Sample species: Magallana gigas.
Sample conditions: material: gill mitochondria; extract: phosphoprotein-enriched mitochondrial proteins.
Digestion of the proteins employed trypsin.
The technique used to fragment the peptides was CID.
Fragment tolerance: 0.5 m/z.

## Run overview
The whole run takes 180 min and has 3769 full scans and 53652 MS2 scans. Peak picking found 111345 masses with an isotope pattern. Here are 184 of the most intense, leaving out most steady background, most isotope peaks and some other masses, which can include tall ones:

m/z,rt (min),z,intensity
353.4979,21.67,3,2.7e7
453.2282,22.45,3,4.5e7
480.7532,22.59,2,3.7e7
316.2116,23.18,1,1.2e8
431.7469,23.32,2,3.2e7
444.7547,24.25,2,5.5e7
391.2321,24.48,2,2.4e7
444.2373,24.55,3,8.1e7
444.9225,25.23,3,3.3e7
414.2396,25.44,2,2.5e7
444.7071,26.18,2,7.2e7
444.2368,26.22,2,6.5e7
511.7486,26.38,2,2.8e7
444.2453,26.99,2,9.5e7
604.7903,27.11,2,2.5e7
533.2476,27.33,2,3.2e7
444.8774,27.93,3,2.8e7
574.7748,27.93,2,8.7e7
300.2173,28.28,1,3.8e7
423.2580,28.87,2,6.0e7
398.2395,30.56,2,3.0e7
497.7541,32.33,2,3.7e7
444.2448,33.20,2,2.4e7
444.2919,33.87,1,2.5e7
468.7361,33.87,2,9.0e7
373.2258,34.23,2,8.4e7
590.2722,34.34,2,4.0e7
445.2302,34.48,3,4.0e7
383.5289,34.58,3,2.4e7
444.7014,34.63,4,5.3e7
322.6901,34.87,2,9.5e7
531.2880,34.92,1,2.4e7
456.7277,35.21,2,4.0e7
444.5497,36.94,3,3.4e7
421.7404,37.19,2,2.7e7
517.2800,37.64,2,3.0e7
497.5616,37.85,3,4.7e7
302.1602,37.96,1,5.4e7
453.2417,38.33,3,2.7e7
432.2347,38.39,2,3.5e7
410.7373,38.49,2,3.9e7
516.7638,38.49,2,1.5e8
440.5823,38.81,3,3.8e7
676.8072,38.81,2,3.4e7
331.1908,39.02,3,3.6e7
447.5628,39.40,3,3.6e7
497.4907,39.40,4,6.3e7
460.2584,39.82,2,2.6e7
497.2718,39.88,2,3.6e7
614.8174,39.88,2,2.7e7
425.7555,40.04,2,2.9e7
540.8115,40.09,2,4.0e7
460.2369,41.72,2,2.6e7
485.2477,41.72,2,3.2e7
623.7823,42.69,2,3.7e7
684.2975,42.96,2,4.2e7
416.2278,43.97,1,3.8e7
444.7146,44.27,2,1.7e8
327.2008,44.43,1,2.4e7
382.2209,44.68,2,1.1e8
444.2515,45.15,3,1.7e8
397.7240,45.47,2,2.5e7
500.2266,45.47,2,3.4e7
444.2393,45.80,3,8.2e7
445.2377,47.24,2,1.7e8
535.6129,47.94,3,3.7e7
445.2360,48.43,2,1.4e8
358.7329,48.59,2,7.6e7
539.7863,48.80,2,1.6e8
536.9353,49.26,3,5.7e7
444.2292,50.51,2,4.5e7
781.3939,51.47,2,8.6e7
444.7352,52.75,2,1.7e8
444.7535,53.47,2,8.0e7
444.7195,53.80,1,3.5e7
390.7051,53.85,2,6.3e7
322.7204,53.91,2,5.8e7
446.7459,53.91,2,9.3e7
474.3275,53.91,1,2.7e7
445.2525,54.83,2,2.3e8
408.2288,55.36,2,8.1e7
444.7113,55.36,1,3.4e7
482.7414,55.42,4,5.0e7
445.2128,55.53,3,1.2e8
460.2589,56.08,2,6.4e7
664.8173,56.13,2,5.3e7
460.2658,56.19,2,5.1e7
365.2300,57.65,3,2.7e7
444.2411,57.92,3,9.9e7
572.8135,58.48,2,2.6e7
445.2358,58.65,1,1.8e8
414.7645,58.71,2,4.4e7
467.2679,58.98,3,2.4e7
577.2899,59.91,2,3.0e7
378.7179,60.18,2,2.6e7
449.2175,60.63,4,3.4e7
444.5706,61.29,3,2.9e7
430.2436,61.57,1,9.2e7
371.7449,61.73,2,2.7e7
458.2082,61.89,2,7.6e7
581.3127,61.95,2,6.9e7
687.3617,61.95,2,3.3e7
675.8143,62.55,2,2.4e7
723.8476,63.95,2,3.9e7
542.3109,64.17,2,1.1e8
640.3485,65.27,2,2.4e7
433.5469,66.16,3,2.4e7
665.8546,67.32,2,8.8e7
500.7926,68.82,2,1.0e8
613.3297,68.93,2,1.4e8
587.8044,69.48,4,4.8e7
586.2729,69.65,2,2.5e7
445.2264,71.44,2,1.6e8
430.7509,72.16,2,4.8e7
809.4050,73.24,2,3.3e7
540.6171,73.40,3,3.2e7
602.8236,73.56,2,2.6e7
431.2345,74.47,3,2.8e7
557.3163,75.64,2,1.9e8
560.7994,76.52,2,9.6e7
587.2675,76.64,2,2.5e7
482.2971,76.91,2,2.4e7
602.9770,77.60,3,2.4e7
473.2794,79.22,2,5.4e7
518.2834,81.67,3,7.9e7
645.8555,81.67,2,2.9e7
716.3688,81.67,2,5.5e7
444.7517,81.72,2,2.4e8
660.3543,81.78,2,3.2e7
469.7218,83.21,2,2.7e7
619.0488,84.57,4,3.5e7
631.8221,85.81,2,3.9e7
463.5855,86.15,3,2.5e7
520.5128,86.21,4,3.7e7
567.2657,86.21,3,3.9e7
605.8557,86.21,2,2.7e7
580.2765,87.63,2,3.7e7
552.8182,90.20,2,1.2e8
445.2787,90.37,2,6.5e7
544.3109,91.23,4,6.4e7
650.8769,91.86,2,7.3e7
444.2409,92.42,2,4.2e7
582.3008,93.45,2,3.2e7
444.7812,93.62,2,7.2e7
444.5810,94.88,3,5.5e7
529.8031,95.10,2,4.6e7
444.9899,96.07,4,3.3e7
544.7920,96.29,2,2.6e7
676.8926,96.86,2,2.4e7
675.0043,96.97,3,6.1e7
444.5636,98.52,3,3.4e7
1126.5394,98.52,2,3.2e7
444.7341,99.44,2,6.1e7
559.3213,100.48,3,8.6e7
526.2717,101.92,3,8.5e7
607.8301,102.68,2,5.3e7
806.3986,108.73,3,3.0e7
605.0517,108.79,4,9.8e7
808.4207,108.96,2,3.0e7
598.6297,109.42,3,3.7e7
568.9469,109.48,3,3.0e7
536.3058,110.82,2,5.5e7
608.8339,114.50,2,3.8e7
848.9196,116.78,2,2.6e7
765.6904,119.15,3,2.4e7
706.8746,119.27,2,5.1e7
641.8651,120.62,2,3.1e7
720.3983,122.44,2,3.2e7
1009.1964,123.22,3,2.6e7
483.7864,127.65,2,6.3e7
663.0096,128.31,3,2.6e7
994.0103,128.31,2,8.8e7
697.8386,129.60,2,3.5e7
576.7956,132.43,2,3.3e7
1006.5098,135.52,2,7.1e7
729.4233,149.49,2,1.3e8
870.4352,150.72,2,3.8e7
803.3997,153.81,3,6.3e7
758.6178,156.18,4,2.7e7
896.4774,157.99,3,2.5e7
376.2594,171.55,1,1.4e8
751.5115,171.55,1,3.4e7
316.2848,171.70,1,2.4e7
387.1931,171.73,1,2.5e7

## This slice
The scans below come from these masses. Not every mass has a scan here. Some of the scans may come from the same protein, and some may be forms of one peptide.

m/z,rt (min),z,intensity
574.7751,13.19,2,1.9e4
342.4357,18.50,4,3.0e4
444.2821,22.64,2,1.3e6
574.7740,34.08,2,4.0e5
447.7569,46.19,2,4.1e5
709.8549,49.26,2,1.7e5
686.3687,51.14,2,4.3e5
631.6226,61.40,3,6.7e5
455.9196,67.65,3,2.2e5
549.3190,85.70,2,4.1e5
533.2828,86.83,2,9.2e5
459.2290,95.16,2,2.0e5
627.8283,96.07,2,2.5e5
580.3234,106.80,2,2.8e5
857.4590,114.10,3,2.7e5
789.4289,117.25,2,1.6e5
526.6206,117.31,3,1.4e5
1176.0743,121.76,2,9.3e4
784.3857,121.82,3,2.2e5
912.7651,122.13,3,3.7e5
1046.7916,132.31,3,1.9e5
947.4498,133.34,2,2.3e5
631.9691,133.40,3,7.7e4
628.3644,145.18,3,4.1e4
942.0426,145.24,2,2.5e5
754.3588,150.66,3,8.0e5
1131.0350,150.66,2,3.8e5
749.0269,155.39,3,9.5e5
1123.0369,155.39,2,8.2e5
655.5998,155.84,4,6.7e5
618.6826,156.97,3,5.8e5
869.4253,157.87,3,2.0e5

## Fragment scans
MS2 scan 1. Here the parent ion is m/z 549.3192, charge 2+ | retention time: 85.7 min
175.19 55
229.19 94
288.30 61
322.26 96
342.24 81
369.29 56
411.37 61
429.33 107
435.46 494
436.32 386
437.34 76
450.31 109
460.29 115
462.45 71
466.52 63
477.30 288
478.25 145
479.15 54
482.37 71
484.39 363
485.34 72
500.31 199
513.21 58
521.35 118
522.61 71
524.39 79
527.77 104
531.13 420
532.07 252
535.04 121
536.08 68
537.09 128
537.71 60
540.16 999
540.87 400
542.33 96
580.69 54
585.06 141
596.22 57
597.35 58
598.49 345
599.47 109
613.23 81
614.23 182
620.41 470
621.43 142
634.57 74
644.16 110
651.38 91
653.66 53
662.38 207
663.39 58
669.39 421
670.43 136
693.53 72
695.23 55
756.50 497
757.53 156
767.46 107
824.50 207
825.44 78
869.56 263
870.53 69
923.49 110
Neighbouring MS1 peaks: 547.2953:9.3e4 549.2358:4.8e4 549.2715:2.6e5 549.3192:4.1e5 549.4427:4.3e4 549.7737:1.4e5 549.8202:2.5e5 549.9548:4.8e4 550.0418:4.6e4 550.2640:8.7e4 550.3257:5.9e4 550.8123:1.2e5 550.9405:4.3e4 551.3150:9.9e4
Peak assignments: 175.19 y1, 229.19 b2, 288.30 y2, 342.24 b3, 369.29 y3-18, 411.37 b4-18, 429.33 b4, 435.46 y8^2, 482.37 b5-18, 484.39 y4, 485.34 y4 M+1, 500.31 b5, 540.16 precursor-18^2, 597.35 b6-17, 598.49 y5, 599.47 y5 M+1, 614.23 b6, 669.39 y6, 670.43 y6 M+1, 693.53 b7-18, 756.50 y7, 757.53 y7 M+1, 869.56 y8, 870.53 y8 M+1, 923.49 b9
Top candidate: LDLSANPVLR
Estimated probability: 99%

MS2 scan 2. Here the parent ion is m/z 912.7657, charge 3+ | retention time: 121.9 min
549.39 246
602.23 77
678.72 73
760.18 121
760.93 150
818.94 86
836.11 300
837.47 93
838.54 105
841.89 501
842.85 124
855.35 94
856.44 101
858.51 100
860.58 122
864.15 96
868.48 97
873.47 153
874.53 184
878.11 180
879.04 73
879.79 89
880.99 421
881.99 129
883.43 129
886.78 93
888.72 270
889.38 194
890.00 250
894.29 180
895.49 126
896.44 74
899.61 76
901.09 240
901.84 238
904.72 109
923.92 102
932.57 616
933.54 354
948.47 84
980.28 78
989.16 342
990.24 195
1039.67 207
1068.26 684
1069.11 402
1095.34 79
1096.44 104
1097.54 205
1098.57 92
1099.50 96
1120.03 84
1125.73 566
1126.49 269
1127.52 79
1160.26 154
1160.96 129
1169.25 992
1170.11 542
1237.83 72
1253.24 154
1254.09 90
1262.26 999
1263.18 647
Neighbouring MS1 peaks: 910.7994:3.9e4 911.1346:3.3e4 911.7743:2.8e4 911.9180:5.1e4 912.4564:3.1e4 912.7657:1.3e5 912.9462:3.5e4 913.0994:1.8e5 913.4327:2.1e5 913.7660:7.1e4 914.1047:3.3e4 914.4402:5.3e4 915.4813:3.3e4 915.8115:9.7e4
Peak assignments: 549.39 y9^2, 602.23 b5, 678.72 y12^2, 760.18 b7 or y13^2, 841.89 y23^3, 855.35 b8-18, 856.44 b8-17, 860.58 y15^2, 873.47 b8, 889.38 y16^2, 932.57 y17^2, 989.16 y18^2, 1039.67 y19^2, 1068.26 y20^2, 1097.54 y9, 1098.57 y9 M+1, 1125.73 y21^2, 1169.25 y22^2, 1262.26 y23^2
Top candidate: VNWSDGTISGTVYSGDPELTHLMEK
Estimated probability: 90%

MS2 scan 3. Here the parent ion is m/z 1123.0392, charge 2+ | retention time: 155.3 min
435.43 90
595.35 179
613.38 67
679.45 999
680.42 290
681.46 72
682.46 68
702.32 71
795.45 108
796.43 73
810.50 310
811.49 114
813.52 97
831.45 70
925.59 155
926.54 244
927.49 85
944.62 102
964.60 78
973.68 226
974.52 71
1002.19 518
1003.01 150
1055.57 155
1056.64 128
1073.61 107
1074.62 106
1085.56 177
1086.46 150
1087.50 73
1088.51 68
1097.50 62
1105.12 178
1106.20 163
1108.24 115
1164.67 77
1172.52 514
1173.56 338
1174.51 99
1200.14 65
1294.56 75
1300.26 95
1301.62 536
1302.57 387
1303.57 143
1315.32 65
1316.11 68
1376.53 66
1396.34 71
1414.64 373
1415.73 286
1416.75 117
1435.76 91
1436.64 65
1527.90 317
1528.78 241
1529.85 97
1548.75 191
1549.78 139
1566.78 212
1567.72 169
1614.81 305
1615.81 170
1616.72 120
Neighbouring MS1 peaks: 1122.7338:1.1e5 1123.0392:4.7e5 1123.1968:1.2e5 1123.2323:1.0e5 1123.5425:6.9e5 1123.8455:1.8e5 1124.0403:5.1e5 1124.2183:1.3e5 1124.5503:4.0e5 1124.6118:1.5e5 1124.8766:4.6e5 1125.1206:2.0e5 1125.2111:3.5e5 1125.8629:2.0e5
Peak assignments: 435.43 y3, 613.38 b6-18, 679.45 y5, 680.42 y5 M+1, 810.50 y6, 811.49 y6 M+1, 813.52 b8-18, 831.45 b8, 925.59 y7, 926.54 b9-18, 927.49 b9-18 M+1, 944.62 b9, 964.60 y16-18^2, 973.68 y16^2, 1002.19 y17^2, 1055.57 b10-18, 1056.64 b10-18 M+1, 1073.61 b10, 1085.56 y8, 1086.46 y8 M+1, 1172.52 y9, 1173.56 y9 M+1, 1301.62 y10, 1302.57 y10 M+1, 1414.64 y11, 1415.73 y11 M+1, 1435.76 b13, 1436.64 b13 M+1, 1527.90 y12, 1528.78 y12 M+1, 1548.75 b14-18, 1549.78 b14-18 M+1, 1566.78 b14, 1567.72 b14 M+1, 1614.81 y13, 1615.81 y13 M+1
Top candidate: ELGPSFSLLESC(+57.02)DMPFFIR
Estimated probability: 99%

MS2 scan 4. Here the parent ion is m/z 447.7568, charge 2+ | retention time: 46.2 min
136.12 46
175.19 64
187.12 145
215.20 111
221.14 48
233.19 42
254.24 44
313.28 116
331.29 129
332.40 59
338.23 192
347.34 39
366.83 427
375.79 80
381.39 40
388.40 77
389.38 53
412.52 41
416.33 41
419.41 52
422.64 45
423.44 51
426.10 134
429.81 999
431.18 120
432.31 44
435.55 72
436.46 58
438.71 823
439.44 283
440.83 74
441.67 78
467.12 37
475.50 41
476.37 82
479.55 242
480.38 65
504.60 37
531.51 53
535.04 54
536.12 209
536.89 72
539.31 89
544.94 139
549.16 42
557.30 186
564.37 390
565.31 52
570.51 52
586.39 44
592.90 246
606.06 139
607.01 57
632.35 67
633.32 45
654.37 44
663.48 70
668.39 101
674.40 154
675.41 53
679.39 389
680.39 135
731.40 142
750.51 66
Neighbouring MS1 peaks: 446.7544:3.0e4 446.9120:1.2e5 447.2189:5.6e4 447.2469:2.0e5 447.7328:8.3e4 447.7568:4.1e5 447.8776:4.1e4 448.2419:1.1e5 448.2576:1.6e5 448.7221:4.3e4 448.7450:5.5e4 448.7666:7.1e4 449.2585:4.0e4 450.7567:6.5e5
Peak assignments: 136.12 imm(Y), 175.19 y1, 313.28 b4-18, 331.29 b4, 338.23 y2, 366.83 y6-18^2, 375.79 y6^2, 438.71 precursor-18^2, 539.31 b6-18, 557.30 b6, 564.37 y4, 565.31 y4 M+1, 663.48 y5, 750.51 y6
Top candidate: GSSVILYR
Estimated probability: 85%

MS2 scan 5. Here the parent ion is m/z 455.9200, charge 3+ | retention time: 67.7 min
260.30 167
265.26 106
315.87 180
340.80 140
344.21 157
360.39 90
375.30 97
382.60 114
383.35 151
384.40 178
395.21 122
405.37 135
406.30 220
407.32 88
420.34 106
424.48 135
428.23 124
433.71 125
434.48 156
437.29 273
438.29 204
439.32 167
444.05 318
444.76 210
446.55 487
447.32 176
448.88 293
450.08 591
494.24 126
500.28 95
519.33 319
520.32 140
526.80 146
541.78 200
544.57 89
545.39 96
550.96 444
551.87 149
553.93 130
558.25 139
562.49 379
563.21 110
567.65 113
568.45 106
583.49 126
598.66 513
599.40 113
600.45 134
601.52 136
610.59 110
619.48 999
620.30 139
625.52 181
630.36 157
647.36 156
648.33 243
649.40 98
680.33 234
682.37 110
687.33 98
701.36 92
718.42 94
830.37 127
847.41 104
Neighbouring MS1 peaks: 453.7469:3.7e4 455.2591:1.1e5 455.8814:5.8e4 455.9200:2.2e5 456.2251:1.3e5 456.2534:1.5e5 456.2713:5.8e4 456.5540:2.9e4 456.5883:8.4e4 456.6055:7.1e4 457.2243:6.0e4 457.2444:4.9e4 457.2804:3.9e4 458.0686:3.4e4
Peak assignments: 406.30 y3, 424.48 b7^2, 433.71 y7^2, 450.08 precursor-18^3, 500.28 b4, 519.33 y4, 520.32 y4 M+1, 562.49 y9^2, 610.59 b10^2 or y10-18^2, 619.48 y10^2, 647.36 b5, 648.33 y5, 649.40 y5 M+1, 718.42 b6, 847.41 b7
Top candidate: KLEEFAEIMKK
Estimated probability: 99%

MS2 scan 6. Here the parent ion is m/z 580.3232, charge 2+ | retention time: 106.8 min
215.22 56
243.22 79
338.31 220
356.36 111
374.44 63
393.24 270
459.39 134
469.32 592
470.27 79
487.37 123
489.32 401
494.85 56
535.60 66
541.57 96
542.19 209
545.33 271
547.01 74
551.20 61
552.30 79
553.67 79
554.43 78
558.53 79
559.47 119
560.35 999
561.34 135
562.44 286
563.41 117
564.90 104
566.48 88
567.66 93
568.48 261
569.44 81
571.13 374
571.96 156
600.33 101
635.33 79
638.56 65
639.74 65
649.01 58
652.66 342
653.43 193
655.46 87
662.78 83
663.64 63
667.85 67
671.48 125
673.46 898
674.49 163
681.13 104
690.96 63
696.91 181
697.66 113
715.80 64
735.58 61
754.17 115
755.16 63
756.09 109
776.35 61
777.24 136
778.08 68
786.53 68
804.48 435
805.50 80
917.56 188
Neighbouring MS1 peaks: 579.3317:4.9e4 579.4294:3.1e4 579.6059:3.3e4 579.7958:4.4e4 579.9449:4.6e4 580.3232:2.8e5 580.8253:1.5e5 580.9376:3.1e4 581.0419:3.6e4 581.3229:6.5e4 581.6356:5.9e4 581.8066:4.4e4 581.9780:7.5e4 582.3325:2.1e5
Peak assignments: 215.22 a2, 338.31 b3-18, 356.36 b3, 459.39 y8^2 or a4, 469.32 b4-18, 487.37 b4, 489.32 y4, 560.35 y5, 561.34 y5 M+1, 571.13 precursor-18^2, 600.33 b5, 655.46 y6-18, 671.48 b6, 673.46 y6, 674.49 y6 M+1, 804.48 y7, 805.50 y7 M+1, 917.56 y8
Top candidate: ELLMLADNLK
Estimated probability: 99%

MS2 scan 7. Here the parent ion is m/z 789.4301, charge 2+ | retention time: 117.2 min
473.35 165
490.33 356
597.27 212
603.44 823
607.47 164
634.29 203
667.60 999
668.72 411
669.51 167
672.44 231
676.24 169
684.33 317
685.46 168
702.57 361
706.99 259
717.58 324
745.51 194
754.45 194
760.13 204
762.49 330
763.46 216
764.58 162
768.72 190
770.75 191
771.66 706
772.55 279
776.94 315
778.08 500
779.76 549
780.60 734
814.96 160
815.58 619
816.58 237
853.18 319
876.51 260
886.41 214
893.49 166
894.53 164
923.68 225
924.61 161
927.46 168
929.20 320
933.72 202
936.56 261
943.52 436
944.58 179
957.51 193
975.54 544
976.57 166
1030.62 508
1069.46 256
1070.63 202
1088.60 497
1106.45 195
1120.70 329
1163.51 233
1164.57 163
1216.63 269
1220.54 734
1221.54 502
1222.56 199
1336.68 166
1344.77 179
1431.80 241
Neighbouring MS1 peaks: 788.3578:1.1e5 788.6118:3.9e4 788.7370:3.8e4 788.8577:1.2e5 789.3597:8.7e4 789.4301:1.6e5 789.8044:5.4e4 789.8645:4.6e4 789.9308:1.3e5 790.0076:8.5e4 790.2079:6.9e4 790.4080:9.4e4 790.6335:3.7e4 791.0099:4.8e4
Peak assignments: 473.35 y4-17, 490.33 y4, 603.44 y5, 607.47 a6, 702.57 y6, 745.51 b7-18, 780.60 precursor-18^2, 815.58 y7, 816.58 y7 M+1, 876.51 b8, 943.52 y8, 944.58 y8 M+1, 957.51 b9-18, 975.54 b9, 976.57 b9 M+1, 1030.62 y9, 1088.60 b10, 1216.63 b11, 1344.77 b12, 1431.80 b13
Top candidate: GIETFSQLVLQQSK
Estimated probability: 99%

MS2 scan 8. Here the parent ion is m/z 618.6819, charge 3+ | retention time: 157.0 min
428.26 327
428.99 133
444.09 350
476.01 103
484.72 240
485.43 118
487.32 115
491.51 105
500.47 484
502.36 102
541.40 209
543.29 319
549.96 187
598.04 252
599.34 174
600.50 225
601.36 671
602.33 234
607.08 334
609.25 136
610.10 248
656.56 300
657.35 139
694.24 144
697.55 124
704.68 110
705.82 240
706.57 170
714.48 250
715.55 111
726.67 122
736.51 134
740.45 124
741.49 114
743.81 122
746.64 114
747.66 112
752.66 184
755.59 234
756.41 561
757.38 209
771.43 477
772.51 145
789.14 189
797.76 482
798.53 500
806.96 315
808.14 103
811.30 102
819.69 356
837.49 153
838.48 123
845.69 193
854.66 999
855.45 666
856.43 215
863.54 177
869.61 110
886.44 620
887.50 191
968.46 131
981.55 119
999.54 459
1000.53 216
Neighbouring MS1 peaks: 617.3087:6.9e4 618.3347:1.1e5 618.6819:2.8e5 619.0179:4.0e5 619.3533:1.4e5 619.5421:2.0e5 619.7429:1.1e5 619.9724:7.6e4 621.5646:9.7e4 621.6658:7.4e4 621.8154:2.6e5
Peak assignments: 428.26 b8^2, 444.09 y8^2 or b4, 484.72 b9^2, 487.32 y4, 500.47 y9^2, 543.29 b5, 549.96 y10^2, 599.34 y11^2, 601.36 y5, 602.33 y5 M+1, 656.56 y12^2, 705.82 y13^2, 714.48 y6, 715.55 y6 M+1, 755.59 y14^2, 756.41 b7, 757.38 b7 M+1, 771.43 y7, 772.51 y7 M+1, 797.76 b15^2, 819.69 y15^2, 837.49 b8-18, 854.66 b16^2, 886.44 y8, 887.50 y8 M+1, 968.46 b9, 999.54 y9, 1000.53 y9 M+1
Top candidate: DTQVVNVVLDGINNILK
Estimated probability: 99%

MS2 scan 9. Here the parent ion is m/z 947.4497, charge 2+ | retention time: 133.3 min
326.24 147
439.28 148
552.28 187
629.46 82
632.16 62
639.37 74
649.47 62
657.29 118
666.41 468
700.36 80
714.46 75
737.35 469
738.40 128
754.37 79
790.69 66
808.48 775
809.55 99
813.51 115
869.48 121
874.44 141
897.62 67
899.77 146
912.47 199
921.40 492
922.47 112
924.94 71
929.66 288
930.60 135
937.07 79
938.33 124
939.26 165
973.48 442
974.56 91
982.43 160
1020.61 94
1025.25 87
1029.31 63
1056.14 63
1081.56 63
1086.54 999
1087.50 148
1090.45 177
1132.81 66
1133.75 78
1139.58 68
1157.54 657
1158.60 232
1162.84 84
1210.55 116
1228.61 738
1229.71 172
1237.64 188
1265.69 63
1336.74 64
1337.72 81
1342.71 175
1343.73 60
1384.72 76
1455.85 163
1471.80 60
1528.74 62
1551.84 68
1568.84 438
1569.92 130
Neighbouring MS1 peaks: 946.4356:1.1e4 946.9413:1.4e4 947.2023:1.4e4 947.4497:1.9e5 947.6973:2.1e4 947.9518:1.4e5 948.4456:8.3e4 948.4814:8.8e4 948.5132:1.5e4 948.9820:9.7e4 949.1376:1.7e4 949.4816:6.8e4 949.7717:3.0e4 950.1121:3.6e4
Peak assignments: 326.24 y2, 439.28 y3, 552.28 y4, 639.37 b6-18, 649.47 y5-17, 657.29 b6, 666.41 y5, 714.46 b7, 737.35 y6, 738.40 y6 M+1, 808.48 y7, 809.55 y7 M+1, 874.44 b8, 921.40 y8, 922.47 y8 M+1, 938.33 precursor-18^2, 973.48 b9, 974.56 b9 M+1, 1020.61 y9, 1086.54 b10, 1087.50 b10 M+1, 1139.58 b11-18, 1157.54 b11, 1158.60 b11 M+1, 1210.55 b12-18, 1228.61 b12, 1229.71 b12 M+1, 1237.64 y11, 1342.71 b13, 1343.73 b13 M+1, 1384.72 y12, 1455.85 b14, 1471.80 y13, 1528.74 y14, 1551.84 b15-17, 1568.84 b15, 1569.92 b15 M+1
Top candidate: HDLGSFGC(+57.02)VLAANLIC(+47.98)R
Estimated probability: 85%

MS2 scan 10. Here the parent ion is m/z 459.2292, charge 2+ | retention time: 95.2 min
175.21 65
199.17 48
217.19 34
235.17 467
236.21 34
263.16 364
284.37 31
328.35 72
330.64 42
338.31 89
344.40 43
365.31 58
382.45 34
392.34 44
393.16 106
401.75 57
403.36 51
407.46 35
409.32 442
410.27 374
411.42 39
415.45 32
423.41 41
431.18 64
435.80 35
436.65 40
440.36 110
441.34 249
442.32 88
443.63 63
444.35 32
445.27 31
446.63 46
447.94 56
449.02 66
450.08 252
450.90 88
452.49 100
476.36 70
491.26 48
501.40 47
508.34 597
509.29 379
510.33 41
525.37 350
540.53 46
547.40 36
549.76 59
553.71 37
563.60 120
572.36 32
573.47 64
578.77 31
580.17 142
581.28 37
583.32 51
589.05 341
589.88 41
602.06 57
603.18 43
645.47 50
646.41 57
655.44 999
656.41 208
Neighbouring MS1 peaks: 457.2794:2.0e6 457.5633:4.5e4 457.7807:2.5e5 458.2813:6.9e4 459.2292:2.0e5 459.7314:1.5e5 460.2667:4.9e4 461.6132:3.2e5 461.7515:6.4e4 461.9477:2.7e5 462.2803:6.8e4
Peak assignments: 175.21 y1, 235.17 a2, 263.16 b2, 338.31 y2, 409.32 y3, 450.08 precursor-18^2, 508.34 y4, 655.44 y5, 656.41 y5 M+1
Top candidate: DFFVAYR
Estimated probability: 99%

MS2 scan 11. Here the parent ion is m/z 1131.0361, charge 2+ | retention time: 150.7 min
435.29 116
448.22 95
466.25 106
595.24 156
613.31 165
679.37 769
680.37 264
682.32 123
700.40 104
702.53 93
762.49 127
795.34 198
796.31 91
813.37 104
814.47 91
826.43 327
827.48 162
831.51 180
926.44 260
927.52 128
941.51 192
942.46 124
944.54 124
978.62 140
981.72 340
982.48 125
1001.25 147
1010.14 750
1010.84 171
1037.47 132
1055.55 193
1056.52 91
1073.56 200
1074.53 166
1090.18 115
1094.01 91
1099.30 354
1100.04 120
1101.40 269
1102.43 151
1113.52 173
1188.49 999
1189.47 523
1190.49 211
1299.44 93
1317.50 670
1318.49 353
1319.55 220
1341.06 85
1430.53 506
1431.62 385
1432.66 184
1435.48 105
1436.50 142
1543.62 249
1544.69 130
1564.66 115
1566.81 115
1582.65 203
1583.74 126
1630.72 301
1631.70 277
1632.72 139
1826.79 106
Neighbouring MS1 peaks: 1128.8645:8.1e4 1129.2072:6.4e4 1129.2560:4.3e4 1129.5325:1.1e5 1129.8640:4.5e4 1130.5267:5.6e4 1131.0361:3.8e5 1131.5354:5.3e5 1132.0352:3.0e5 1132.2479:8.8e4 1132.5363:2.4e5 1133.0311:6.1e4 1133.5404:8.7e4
Compared with scan 3, this peptide measures about 15.99 Da heavier. Shared peaks include scan 3's b8, b9, b10, b13, y3 and y5. Shifted by that mass: scan 3's b14 to 1582.65, y6 to 826.43, y7 to 941.51, y8 to 1101.40, y9 to 1188.49.
Peak assignments: 435.29 y3, 466.25 b5-18, 613.31 b6-18, 679.37 y5, 680.37 y5 M+1, 700.40 b7-18, 813.37 b8-18, 826.43 y6, 827.48 y6 M+1, 831.51 b8, 926.44 b9-18, 927.52 b9-18 M+1, 941.51 y7, 942.46 y7 M+1, 944.54 b9, 981.72 y16^2, 1010.14 y17^2, 1055.55 b10-18, 1056.52 b10-18 M+1, 1073.56 b10, 1074.53 b10 M+1, 1101.40 y8, 1102.43 y8 M+1, 1188.49 y9, 1189.47 y9 M+1, 1317.50 y10, 1318.49 y10 M+1, 1430.53 y11, 1431.62 y11 M+1, 1435.48 b13, 1543.62 y12, 1544.69 y12 M+1, 1564.66 b14-18, 1582.65 b14, 1583.74 b14 M+1, 1630.72 y13, 1631.70 y13 M+1, 1826.79 b16
Top candidate: ELGPSFSLLESC(+57.02)DM(+15.99)PFFIR
Estimated probability: 99%

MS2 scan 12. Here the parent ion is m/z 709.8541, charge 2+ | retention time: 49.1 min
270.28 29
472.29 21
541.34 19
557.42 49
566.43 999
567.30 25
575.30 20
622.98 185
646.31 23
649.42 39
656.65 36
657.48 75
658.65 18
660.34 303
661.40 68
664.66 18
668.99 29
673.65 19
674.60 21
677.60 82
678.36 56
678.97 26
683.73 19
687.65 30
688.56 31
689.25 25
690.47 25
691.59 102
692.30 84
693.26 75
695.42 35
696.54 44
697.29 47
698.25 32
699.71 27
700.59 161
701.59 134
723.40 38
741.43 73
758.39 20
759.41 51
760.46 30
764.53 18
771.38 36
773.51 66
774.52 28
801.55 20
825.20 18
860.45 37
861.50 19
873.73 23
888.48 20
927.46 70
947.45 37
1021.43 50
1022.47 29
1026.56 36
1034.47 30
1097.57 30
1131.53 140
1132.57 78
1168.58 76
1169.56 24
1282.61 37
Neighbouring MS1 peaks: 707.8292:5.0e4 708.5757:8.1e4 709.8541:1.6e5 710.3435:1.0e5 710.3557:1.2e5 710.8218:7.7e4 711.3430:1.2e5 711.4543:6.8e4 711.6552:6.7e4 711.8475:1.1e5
Peak assignments: 270.28 b3-18, 472.29 b5, 541.34 b6-18, 566.43 y11^2, 622.98 y12^2, 646.31 b7, 660.34 y6, 661.40 y6 M+1, 700.59 precursor-18^2, 741.43 b8-18, 759.41 b8, 760.46 b8 M+1, 773.51 y7, 774.52 y7 M+1, 860.45 y8, 861.50 y8 M+1, 947.45 y9, 1034.47 y10, 1131.53 y11, 1132.57 y11 M+1
Top candidate: SSLPSSSIPEESAK
Estimated probability: 99%

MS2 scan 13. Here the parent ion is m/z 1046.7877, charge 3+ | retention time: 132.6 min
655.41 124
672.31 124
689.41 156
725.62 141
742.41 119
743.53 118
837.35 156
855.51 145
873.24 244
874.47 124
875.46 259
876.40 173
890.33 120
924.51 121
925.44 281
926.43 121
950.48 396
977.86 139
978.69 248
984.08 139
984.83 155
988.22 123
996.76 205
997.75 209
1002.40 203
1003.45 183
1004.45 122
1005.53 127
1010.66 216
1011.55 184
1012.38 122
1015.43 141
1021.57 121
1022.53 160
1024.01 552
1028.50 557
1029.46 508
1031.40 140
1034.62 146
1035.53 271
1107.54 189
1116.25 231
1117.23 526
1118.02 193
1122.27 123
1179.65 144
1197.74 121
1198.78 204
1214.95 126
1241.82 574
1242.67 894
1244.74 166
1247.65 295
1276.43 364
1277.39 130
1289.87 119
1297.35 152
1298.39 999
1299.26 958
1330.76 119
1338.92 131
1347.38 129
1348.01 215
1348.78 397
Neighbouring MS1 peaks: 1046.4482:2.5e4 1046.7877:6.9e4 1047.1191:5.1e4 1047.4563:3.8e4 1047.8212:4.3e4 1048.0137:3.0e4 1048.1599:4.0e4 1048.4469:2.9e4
Peak assignments: 655.41 b6, 742.41 b7, 925.44 y8, 926.43 y8 M+1, 1107.54 b18^2, 1117.23 y18^2, 1242.67 y20^2, 1348.78 y22^2
Top candidate: GEQQVLSYWFFNNNHN(+0.98)FSPGGTC(+57.02)YDR
Estimated probability: 15%
Close rivals: GEQQVLSYWFFNNNHNFSPGGTC(+57.02)YDR with an M+1 precursor (15%); GEQQ(+0.98)VLSYWFFNNNHNFSPGGTC(+57.02)YDR (10%); GEQ(+0.98)QVLSYWFFNNNHNFSPGGTC(+57.02)YDR (10%)

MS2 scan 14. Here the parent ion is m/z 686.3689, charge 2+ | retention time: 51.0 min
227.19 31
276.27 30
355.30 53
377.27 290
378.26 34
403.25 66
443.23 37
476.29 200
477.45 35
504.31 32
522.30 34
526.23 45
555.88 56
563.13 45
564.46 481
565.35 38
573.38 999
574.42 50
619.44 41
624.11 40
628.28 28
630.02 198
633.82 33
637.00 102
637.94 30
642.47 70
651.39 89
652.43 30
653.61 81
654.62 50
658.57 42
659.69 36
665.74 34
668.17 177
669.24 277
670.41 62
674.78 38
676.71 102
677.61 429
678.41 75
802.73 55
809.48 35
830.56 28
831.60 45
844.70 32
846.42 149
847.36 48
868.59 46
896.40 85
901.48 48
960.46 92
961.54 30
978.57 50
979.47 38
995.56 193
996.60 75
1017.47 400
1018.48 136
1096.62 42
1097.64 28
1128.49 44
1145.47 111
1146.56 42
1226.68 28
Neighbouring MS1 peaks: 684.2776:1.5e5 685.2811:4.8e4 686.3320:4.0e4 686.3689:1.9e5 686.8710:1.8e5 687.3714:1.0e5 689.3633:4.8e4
Peak assignments: 227.19 b2, 276.27 y2, 355.30 b3, 377.27 y3, 378.26 y3 M+1, 476.29 y4, 477.45 y4 M+1, 526.23 b5, 564.46 y10-18^2, 573.38 y10^2, 630.02 y11^2, 668.17 b6-18, 669.24 b6-17, 670.41 b6-17 M+1, 677.61 precursor-18^2, 846.42 y7, 847.36 y7 M+1, 896.40 b8, 960.46 y8, 961.54 y8 M+1, 978.57 b9-17, 979.47 b9-17 M+1, 995.56 b9, 996.60 b9 M+1, 1017.47 y9, 1018.48 y9 M+1, 1096.62 b10, 1097.64 b10 M+1, 1128.49 y10-17, 1145.47 y10, 1146.56 y10 M+1
Top candidate: ILQGNC(+57.02)PIVTEK
Estimated probability: 99%

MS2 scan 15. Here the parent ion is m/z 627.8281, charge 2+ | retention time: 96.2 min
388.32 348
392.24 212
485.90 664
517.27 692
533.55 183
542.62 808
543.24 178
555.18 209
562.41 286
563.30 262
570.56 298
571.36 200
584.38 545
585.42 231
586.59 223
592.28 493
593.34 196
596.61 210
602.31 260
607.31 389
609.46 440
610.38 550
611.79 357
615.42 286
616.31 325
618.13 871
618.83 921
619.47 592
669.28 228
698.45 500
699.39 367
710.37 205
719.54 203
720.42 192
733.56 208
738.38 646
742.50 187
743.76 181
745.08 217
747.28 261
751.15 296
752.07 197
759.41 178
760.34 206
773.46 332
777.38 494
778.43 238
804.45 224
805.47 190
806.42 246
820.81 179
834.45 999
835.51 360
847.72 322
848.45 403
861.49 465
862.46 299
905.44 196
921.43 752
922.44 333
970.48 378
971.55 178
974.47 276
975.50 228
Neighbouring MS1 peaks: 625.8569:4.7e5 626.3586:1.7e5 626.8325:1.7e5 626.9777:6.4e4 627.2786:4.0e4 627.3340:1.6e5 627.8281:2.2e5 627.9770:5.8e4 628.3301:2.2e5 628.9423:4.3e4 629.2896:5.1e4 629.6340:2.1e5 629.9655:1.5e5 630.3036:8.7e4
Peak assignments: 388.32 y3, 517.27 y4, 607.31 b6-18, 618.83 precursor-18^2, 738.38 b7, 759.41 y6-18, 777.38 y6, 778.43 y6 M+1, 834.45 y7, 835.51 y7 M+1, 921.43 y8, 922.44 y8 M+1
Top candidate: LGYSGFLENVR
Estimated probability: 99%

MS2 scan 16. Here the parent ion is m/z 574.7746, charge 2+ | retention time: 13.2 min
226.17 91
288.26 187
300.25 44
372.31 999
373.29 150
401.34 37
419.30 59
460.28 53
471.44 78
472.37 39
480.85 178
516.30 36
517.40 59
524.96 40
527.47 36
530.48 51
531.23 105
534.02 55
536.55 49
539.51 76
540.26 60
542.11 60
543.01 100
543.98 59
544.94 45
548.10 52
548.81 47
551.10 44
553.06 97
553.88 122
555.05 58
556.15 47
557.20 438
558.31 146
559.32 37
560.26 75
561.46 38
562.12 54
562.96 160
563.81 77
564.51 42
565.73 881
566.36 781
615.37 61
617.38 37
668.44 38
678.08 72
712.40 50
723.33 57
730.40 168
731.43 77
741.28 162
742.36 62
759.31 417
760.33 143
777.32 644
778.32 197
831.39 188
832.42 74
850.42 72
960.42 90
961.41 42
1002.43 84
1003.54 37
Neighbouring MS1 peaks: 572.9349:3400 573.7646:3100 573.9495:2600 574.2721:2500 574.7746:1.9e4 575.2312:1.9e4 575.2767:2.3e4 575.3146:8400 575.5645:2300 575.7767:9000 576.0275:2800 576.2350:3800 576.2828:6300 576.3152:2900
Peak assignments: 372.31 y3, 373.29 y3 M+1, 419.30 b4, 471.44 y4, 480.85 y9^2, 531.23 y10^2, 540.26 y5-18, 558.31 y5, 559.32 y5 M+1, 565.73 precursor-18^2, 615.37 y6, 712.40 y7-18, 730.40 y7, 731.43 y7 M+1, 759.31 b8-18, 777.32 b8, 778.32 b8 M+1, 831.39 y8, 832.42 y8 M+1, 960.42 y9, 961.41 y9 M+1, 1002.43 b10, 1003.54 b10 M+1
Top candidate: STETN(+0.98)GSVPKQ
Estimated probability: 99%

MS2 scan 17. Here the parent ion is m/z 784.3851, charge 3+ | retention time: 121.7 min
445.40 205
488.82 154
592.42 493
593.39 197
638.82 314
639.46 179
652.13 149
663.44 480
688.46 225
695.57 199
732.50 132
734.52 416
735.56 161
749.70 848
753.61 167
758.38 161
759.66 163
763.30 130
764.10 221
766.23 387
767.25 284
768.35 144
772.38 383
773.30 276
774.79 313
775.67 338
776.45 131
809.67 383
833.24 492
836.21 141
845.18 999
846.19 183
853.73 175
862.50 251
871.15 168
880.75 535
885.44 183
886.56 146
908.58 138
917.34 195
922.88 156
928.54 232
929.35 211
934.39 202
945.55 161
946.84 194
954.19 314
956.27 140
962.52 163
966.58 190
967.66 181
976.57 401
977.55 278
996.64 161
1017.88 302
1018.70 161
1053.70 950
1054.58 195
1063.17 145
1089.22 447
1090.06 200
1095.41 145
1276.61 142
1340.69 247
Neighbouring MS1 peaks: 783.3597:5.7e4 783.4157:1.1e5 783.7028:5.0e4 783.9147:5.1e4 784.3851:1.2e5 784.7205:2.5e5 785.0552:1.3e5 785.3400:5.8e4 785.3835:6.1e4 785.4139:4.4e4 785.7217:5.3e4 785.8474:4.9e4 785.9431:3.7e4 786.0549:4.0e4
Peak assignments: 445.40 y4, 488.82 y9^2, 592.42 y5, 593.39 y5 M+1, 638.82 b13^2, 652.13 y12^2, 663.44 y6, 688.46 b14^2, 695.57 y13^2, 734.52 y7, 735.56 y7 M+1, 809.67 y15^2 or b16^2, 836.21 b17-18^2 or y16-18^2, 845.18 y16^2 or b17^2, 862.50 y8, 880.75 b18^2, 917.34 y18^2, 954.19 b19^2, 962.52 b10, 976.57 y9, 977.55 y9 M+1, 1017.88 b20^2, 1053.70 b21^2, 1089.22 b22^2, 1276.61 b13
Top candidate: STLGC(+57.02)SGADISNIVNQAAFQAAR
Estimated probability: 99%

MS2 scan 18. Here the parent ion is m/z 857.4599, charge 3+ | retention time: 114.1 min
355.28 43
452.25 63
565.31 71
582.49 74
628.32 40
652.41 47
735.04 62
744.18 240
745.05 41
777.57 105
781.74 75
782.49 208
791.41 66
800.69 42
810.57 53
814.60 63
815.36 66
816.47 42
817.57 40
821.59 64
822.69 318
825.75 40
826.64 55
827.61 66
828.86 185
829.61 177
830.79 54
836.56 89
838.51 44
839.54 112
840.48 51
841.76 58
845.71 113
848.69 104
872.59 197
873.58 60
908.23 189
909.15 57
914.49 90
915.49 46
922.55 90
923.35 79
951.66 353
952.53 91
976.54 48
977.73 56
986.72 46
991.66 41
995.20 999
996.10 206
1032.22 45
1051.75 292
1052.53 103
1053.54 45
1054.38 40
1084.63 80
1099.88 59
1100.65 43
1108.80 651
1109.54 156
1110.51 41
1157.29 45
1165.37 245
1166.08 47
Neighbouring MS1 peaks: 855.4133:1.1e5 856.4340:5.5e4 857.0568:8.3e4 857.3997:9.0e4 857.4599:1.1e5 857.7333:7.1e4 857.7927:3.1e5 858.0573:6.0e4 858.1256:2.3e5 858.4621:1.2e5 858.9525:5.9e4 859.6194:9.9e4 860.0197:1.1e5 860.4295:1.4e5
Peak assignments: 355.28 b4, 452.25 b5-17, 582.49 b6, 628.32 y5, 652.41 b7-17, 744.18 y13^2, 800.69 y14^2, 827.61 b9, 828.86 y15^2, 908.23 y17^2, 914.49 b10, 915.49 b10 M+1, 922.55 b19^2, 951.66 y18^2, 995.20 y19^2, 1051.75 y20^2, 1084.63 b12, 1108.80 y21^2, 1165.37 y22^2
Top candidate: GAIINLSSASGIHPTPLLTVYSAC(+57.02)K
Estimated probability: 99%

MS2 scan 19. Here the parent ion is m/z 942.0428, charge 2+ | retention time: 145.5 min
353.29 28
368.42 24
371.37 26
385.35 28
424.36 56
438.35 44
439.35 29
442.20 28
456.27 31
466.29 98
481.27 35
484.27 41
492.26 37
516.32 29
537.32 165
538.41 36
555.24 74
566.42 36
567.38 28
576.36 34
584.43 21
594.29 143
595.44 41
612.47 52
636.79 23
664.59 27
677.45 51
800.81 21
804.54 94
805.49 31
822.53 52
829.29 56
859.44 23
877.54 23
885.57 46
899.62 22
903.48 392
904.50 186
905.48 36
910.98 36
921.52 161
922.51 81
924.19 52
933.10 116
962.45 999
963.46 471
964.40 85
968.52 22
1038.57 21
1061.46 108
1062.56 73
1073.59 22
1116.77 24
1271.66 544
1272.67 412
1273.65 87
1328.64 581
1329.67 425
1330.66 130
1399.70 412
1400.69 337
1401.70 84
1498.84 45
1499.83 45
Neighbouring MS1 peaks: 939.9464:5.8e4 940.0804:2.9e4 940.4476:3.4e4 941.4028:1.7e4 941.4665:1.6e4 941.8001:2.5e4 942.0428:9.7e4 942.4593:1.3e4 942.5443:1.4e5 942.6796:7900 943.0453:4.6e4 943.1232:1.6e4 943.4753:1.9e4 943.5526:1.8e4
Peak assignments: 456.27 a5, 466.29 b5-18, 484.27 b5, 516.32 y4, 537.32 b6-18, 538.41 b6-18 M+1, 555.24 b6, 584.43 a7, 594.29 b7-18, 595.44 b7-18 M+1, 804.54 b9-18, 805.49 b9-18 M+1, 822.53 b9, 885.57 y16^2, 903.48 b10-18, 904.50 b10-18 M+1, 921.52 b10, 922.51 b10 M+1, 933.10 precursor-18^2, 962.45 y7, 963.46 y7 M+1, 1061.46 y8, 1062.56 y8 M+1, 1271.66 y10, 1272.67 y10 M+1, 1328.64 y11, 1329.67 y11 M+1, 1399.70 y12, 1400.69 y12 M+1, 1498.84 y13, 1499.83 y13 M+1
Top candidate: LIGTVAGPLVPYWELVR
Estimated probability: 99%

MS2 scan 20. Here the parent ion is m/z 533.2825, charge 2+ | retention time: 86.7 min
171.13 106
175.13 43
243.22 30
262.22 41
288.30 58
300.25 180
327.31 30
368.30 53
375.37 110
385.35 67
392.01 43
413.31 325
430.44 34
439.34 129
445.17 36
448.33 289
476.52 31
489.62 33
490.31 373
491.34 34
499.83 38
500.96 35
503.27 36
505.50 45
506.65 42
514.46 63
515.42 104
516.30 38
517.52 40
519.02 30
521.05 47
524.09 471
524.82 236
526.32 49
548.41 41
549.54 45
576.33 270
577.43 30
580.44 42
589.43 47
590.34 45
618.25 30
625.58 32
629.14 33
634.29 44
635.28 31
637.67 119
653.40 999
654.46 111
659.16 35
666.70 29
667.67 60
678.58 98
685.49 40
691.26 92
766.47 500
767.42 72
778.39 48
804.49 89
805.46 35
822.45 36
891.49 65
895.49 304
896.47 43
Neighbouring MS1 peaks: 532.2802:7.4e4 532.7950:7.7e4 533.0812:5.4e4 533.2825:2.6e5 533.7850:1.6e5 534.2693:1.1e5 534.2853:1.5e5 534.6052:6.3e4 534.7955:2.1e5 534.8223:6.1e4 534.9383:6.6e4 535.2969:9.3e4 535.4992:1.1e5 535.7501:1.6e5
Peak assignments: 171.13 b2, 175.13 y1, 288.30 y2, 300.25 b3, 375.37 y3, 413.31 b4, 439.34 y7-18^2, 448.33 y7^2, 490.31 y4, 491.34 y4 M+1, 524.09 precursor-18^2, 548.41 a5, 576.33 b5, 577.43 b5 M+1, 653.40 y5, 654.46 y5 M+1, 691.26 b6, 766.47 y6, 767.42 y6 M+1, 778.39 b7, 891.49 b8, 895.49 y7, 896.47 y7 M+1
Top candidate: GLELYDSIR
Estimated probability: 99%

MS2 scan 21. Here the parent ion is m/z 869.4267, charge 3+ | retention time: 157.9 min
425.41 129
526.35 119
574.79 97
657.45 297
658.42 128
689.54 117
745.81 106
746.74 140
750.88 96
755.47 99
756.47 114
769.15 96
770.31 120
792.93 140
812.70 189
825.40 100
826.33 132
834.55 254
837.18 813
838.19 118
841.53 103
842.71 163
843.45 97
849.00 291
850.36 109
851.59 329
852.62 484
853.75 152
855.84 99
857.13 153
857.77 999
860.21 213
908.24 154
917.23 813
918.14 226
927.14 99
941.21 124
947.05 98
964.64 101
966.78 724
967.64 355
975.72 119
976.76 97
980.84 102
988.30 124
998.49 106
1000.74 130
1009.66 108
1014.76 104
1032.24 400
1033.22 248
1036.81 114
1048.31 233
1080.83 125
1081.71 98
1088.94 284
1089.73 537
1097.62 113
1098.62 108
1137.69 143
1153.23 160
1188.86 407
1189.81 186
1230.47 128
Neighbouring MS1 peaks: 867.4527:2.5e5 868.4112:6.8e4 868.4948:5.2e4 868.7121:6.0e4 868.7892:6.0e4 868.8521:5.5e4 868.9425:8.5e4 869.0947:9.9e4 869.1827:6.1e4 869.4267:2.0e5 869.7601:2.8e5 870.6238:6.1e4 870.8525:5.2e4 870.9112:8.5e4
Peak assignments: 425.41 y7^2, 689.54 y12^2, 745.81 y13^2, 852.62 y15^2, 917.23 y16^2, 964.64 y8, 966.78 y17^2, 998.49 b9-18, 1032.24 y18^2, 1088.94 y19^2, 1153.23 y20^2, 1188.86 y21^2
Top candidate: QTAQNMVENVLNDAIDKVESMQK with an M+1 precursor
Estimated probability: 98%

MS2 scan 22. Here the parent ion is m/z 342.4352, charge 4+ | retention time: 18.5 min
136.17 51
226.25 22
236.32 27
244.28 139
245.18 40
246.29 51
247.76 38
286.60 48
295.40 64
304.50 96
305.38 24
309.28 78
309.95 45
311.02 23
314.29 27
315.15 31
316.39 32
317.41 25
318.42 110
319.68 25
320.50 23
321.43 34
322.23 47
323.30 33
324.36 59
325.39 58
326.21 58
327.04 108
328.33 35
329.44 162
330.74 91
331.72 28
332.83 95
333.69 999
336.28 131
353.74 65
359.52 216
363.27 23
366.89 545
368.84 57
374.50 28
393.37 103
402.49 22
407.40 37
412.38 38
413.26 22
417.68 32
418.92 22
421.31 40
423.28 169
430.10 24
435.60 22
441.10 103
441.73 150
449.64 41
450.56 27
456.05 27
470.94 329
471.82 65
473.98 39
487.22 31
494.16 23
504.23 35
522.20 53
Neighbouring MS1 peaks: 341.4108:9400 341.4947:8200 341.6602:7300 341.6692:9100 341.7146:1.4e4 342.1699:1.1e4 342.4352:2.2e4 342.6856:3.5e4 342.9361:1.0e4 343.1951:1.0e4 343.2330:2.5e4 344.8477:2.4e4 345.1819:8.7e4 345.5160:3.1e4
Peak assignments: 136.17 imm(Y), 318.42 b5^2, 336.28 b8^3, 359.52 y9^3, 366.89 y6^2, 423.28 y7^2, 522.20 b4
Top candidate: KYETLNKEDVK
Estimated probability: 98%

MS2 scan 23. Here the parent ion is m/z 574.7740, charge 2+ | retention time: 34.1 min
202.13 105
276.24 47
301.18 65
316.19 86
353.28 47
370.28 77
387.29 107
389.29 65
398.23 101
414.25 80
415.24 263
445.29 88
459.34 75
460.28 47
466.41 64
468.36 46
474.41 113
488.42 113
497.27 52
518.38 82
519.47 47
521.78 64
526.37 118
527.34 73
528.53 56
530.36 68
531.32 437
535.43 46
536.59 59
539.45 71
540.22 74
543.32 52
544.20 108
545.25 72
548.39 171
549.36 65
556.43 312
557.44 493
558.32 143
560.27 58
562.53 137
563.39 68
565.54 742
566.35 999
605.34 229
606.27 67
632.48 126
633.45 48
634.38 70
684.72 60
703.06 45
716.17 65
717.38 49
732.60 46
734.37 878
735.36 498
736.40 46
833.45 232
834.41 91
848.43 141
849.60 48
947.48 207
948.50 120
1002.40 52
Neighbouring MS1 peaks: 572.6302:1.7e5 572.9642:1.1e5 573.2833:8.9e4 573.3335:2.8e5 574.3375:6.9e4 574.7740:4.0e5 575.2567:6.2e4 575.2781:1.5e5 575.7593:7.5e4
Peak assignments: 202.13 b2, 276.24 y2, 316.19 b3, 387.29 a4, 389.29 y3, 398.23 b4-17, 415.24 b4, 474.41 y8^2, 518.38 y4, 531.32 y9^2, 544.20 b5, 565.54 precursor-18^2, 605.34 y5, 606.27 y5 M+1, 734.37 y6, 735.36 y6 M+1, 833.45 y7, 834.41 y7 M+1, 947.48 y8, 948.50 y8 M+1, 1002.40 b9
Top candidate: SNNVESEIEK
Estimated probability: 99%

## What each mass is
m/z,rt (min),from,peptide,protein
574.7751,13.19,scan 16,STETN(+0.98)GSVPKQ,sphinganine-1-phosphate aldolase (A0A8W8JTJ1)
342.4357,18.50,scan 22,KYETLNKEDVK,AAA+ ATPase domain-containing protein (A0A8W8MV81)
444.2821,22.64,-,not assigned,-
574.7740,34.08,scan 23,SNNVESEIEK,AAA+ ATPase domain-containing protein (A0A8W8MV81)
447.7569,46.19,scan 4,GSSVILYR,sphinganine-1-phosphate aldolase (A0A8W8JTJ1)
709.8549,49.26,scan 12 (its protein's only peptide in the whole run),SSLPSSSIPEESAK,Uncharacterized protein (A0A8W8MUG0) (rests on one peptide)
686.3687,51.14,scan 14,ILQGNC(+57.02)PIVTEK,Novel STAND NTPase 3 domain-containing protein (A0A8W8JQM0)
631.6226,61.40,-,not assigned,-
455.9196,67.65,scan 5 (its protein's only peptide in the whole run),KLEEFAEIMKK,UspA domain-containing protein (A0A8W8LV17) (rests on one peptide)
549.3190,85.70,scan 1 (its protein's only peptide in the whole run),LDLSANPVLR,CDP-diacylglycerol--inositol 3-phosphatidyltransferase (A0A8W8MMJ4) (rests on one peptide)
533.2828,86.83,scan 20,GLELYDSIR,Estradiol 17-beta-dehydrogenase 12 (A0A8W8N477)
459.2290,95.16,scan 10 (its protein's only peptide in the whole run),DFFVAYR,Uncharacterized protein (K1Q0J8) (rests on one peptide)
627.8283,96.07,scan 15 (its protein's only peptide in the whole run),LGYSGFLENVR,Uncharacterized protein (A0A8W8JJG1) (rests on one peptide)
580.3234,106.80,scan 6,ELLMLADNLK,AAA+ ATPase domain-containing protein (A0A8W8MV81)
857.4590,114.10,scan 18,GAIINLSSASGIHPTPLLTVYSAC(+57.02)K,Estradiol 17-beta-dehydrogenase 12 (A0A8W8N477)
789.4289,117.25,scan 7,GIETFSQLVLQQSK,beta-N-acetylhexosaminidase (K1QHI3)
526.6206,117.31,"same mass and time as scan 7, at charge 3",GIETFSQLVLQQSK,beta-N-acetylhexosaminidase (K1QHI3)
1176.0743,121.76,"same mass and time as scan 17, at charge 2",STLGC(+57.02)SGADISNIVNQAAFQAAR,AAA+ ATPase domain-containing protein (A0A8W8MV81)
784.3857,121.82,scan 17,STLGC(+57.02)SGADISNIVNQAAFQAAR,AAA+ ATPase domain-containing protein (A0A8W8MV81)
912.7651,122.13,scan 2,VNWSDGTISGTVYSGDPELTHLMEK,sphinganine-1-phosphate aldolase (A0A8W8JTJ1)
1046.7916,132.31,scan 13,GEQQVLSYWFFNNNHN(+0.98)FSPGGTC(+57.02)YDR (only a guess),"NADH dehydrogenase [ubiquinone] 1 beta subcomplex subunit 9 (A0A8W8KG45), if the peptide is right"
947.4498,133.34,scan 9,HDLGSFGC(+57.02)VLAANLIC(+47.98)R,Methyltransferase type 11 domain-containing protein (K1PB87)
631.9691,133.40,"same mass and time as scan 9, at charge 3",HDLGSFGC(+57.02)VLAANLIC(+47.98)R,Methyltransferase type 11 domain-containing protein (K1PB87)
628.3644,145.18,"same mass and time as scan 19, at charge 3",LIGTVAGPLVPYWELVR,sphinganine-1-phosphate aldolase (A0A8W8JTJ1)
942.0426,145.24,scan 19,LIGTVAGPLVPYWELVR,sphinganine-1-phosphate aldolase (A0A8W8JTJ1)
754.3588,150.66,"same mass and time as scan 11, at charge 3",ELGPSFSLLESC(+57.02)DM(+15.99)PFFIR,Methyltransferase type 11 domain-containing protein (K1PB87)
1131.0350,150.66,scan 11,ELGPSFSLLESC(+57.02)DM(+15.99)PFFIR,Methyltransferase type 11 domain-containing protein (K1PB87)
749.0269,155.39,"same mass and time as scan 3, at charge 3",ELGPSFSLLESC(+57.02)DMPFFIR,Methyltransferase type 11 domain-containing protein (K1PB87)
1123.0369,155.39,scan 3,ELGPSFSLLESC(+57.02)DMPFFIR,Methyltransferase type 11 domain-containing protein (K1PB87)
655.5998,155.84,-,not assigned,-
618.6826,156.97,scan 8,DTQVVNVVLDGINNILK,Importin subunit alpha (A0A8W8IEY9)
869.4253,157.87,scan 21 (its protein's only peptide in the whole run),QTAQNMVENVLNDAIDKVESMQK with an M+1 precursor,Microtubule-associated protein (A0A8W8NBP9) (rests on one peptide)

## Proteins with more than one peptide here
- Scans 2, 4, 16 and 19: 4 peptides of sphinganine-1-phosphate aldolase (A0A8W8JTJ1, Magallana gigas). These scans cover residues 4-20, 131-155, 353-360 and 551-561 of its 561 residues.
- Scans 3, 9 and 11: 2 peptides of Methyltransferase type 11 domain-containing protein (CGI_10004678, K1PB87, Magallana gigas). These scans cover residues 183-199 and 258-276 of its 352 residues.
- Scans 6, 17, 22 and 23: 4 peptides of AAA+ ATPase domain-containing protein (A0A8W8MV81, Magallana gigas). These scans cover residues 90-99, 370-392 and 578-598 of its 608 residues.
- Scans 18 and 20: 2 peptides of Estradiol 17-beta-dehydrogenase 12 (A0A8W8N477, Magallana gigas). These scans cover residues 118-126 and 189-213 of its 324 residues.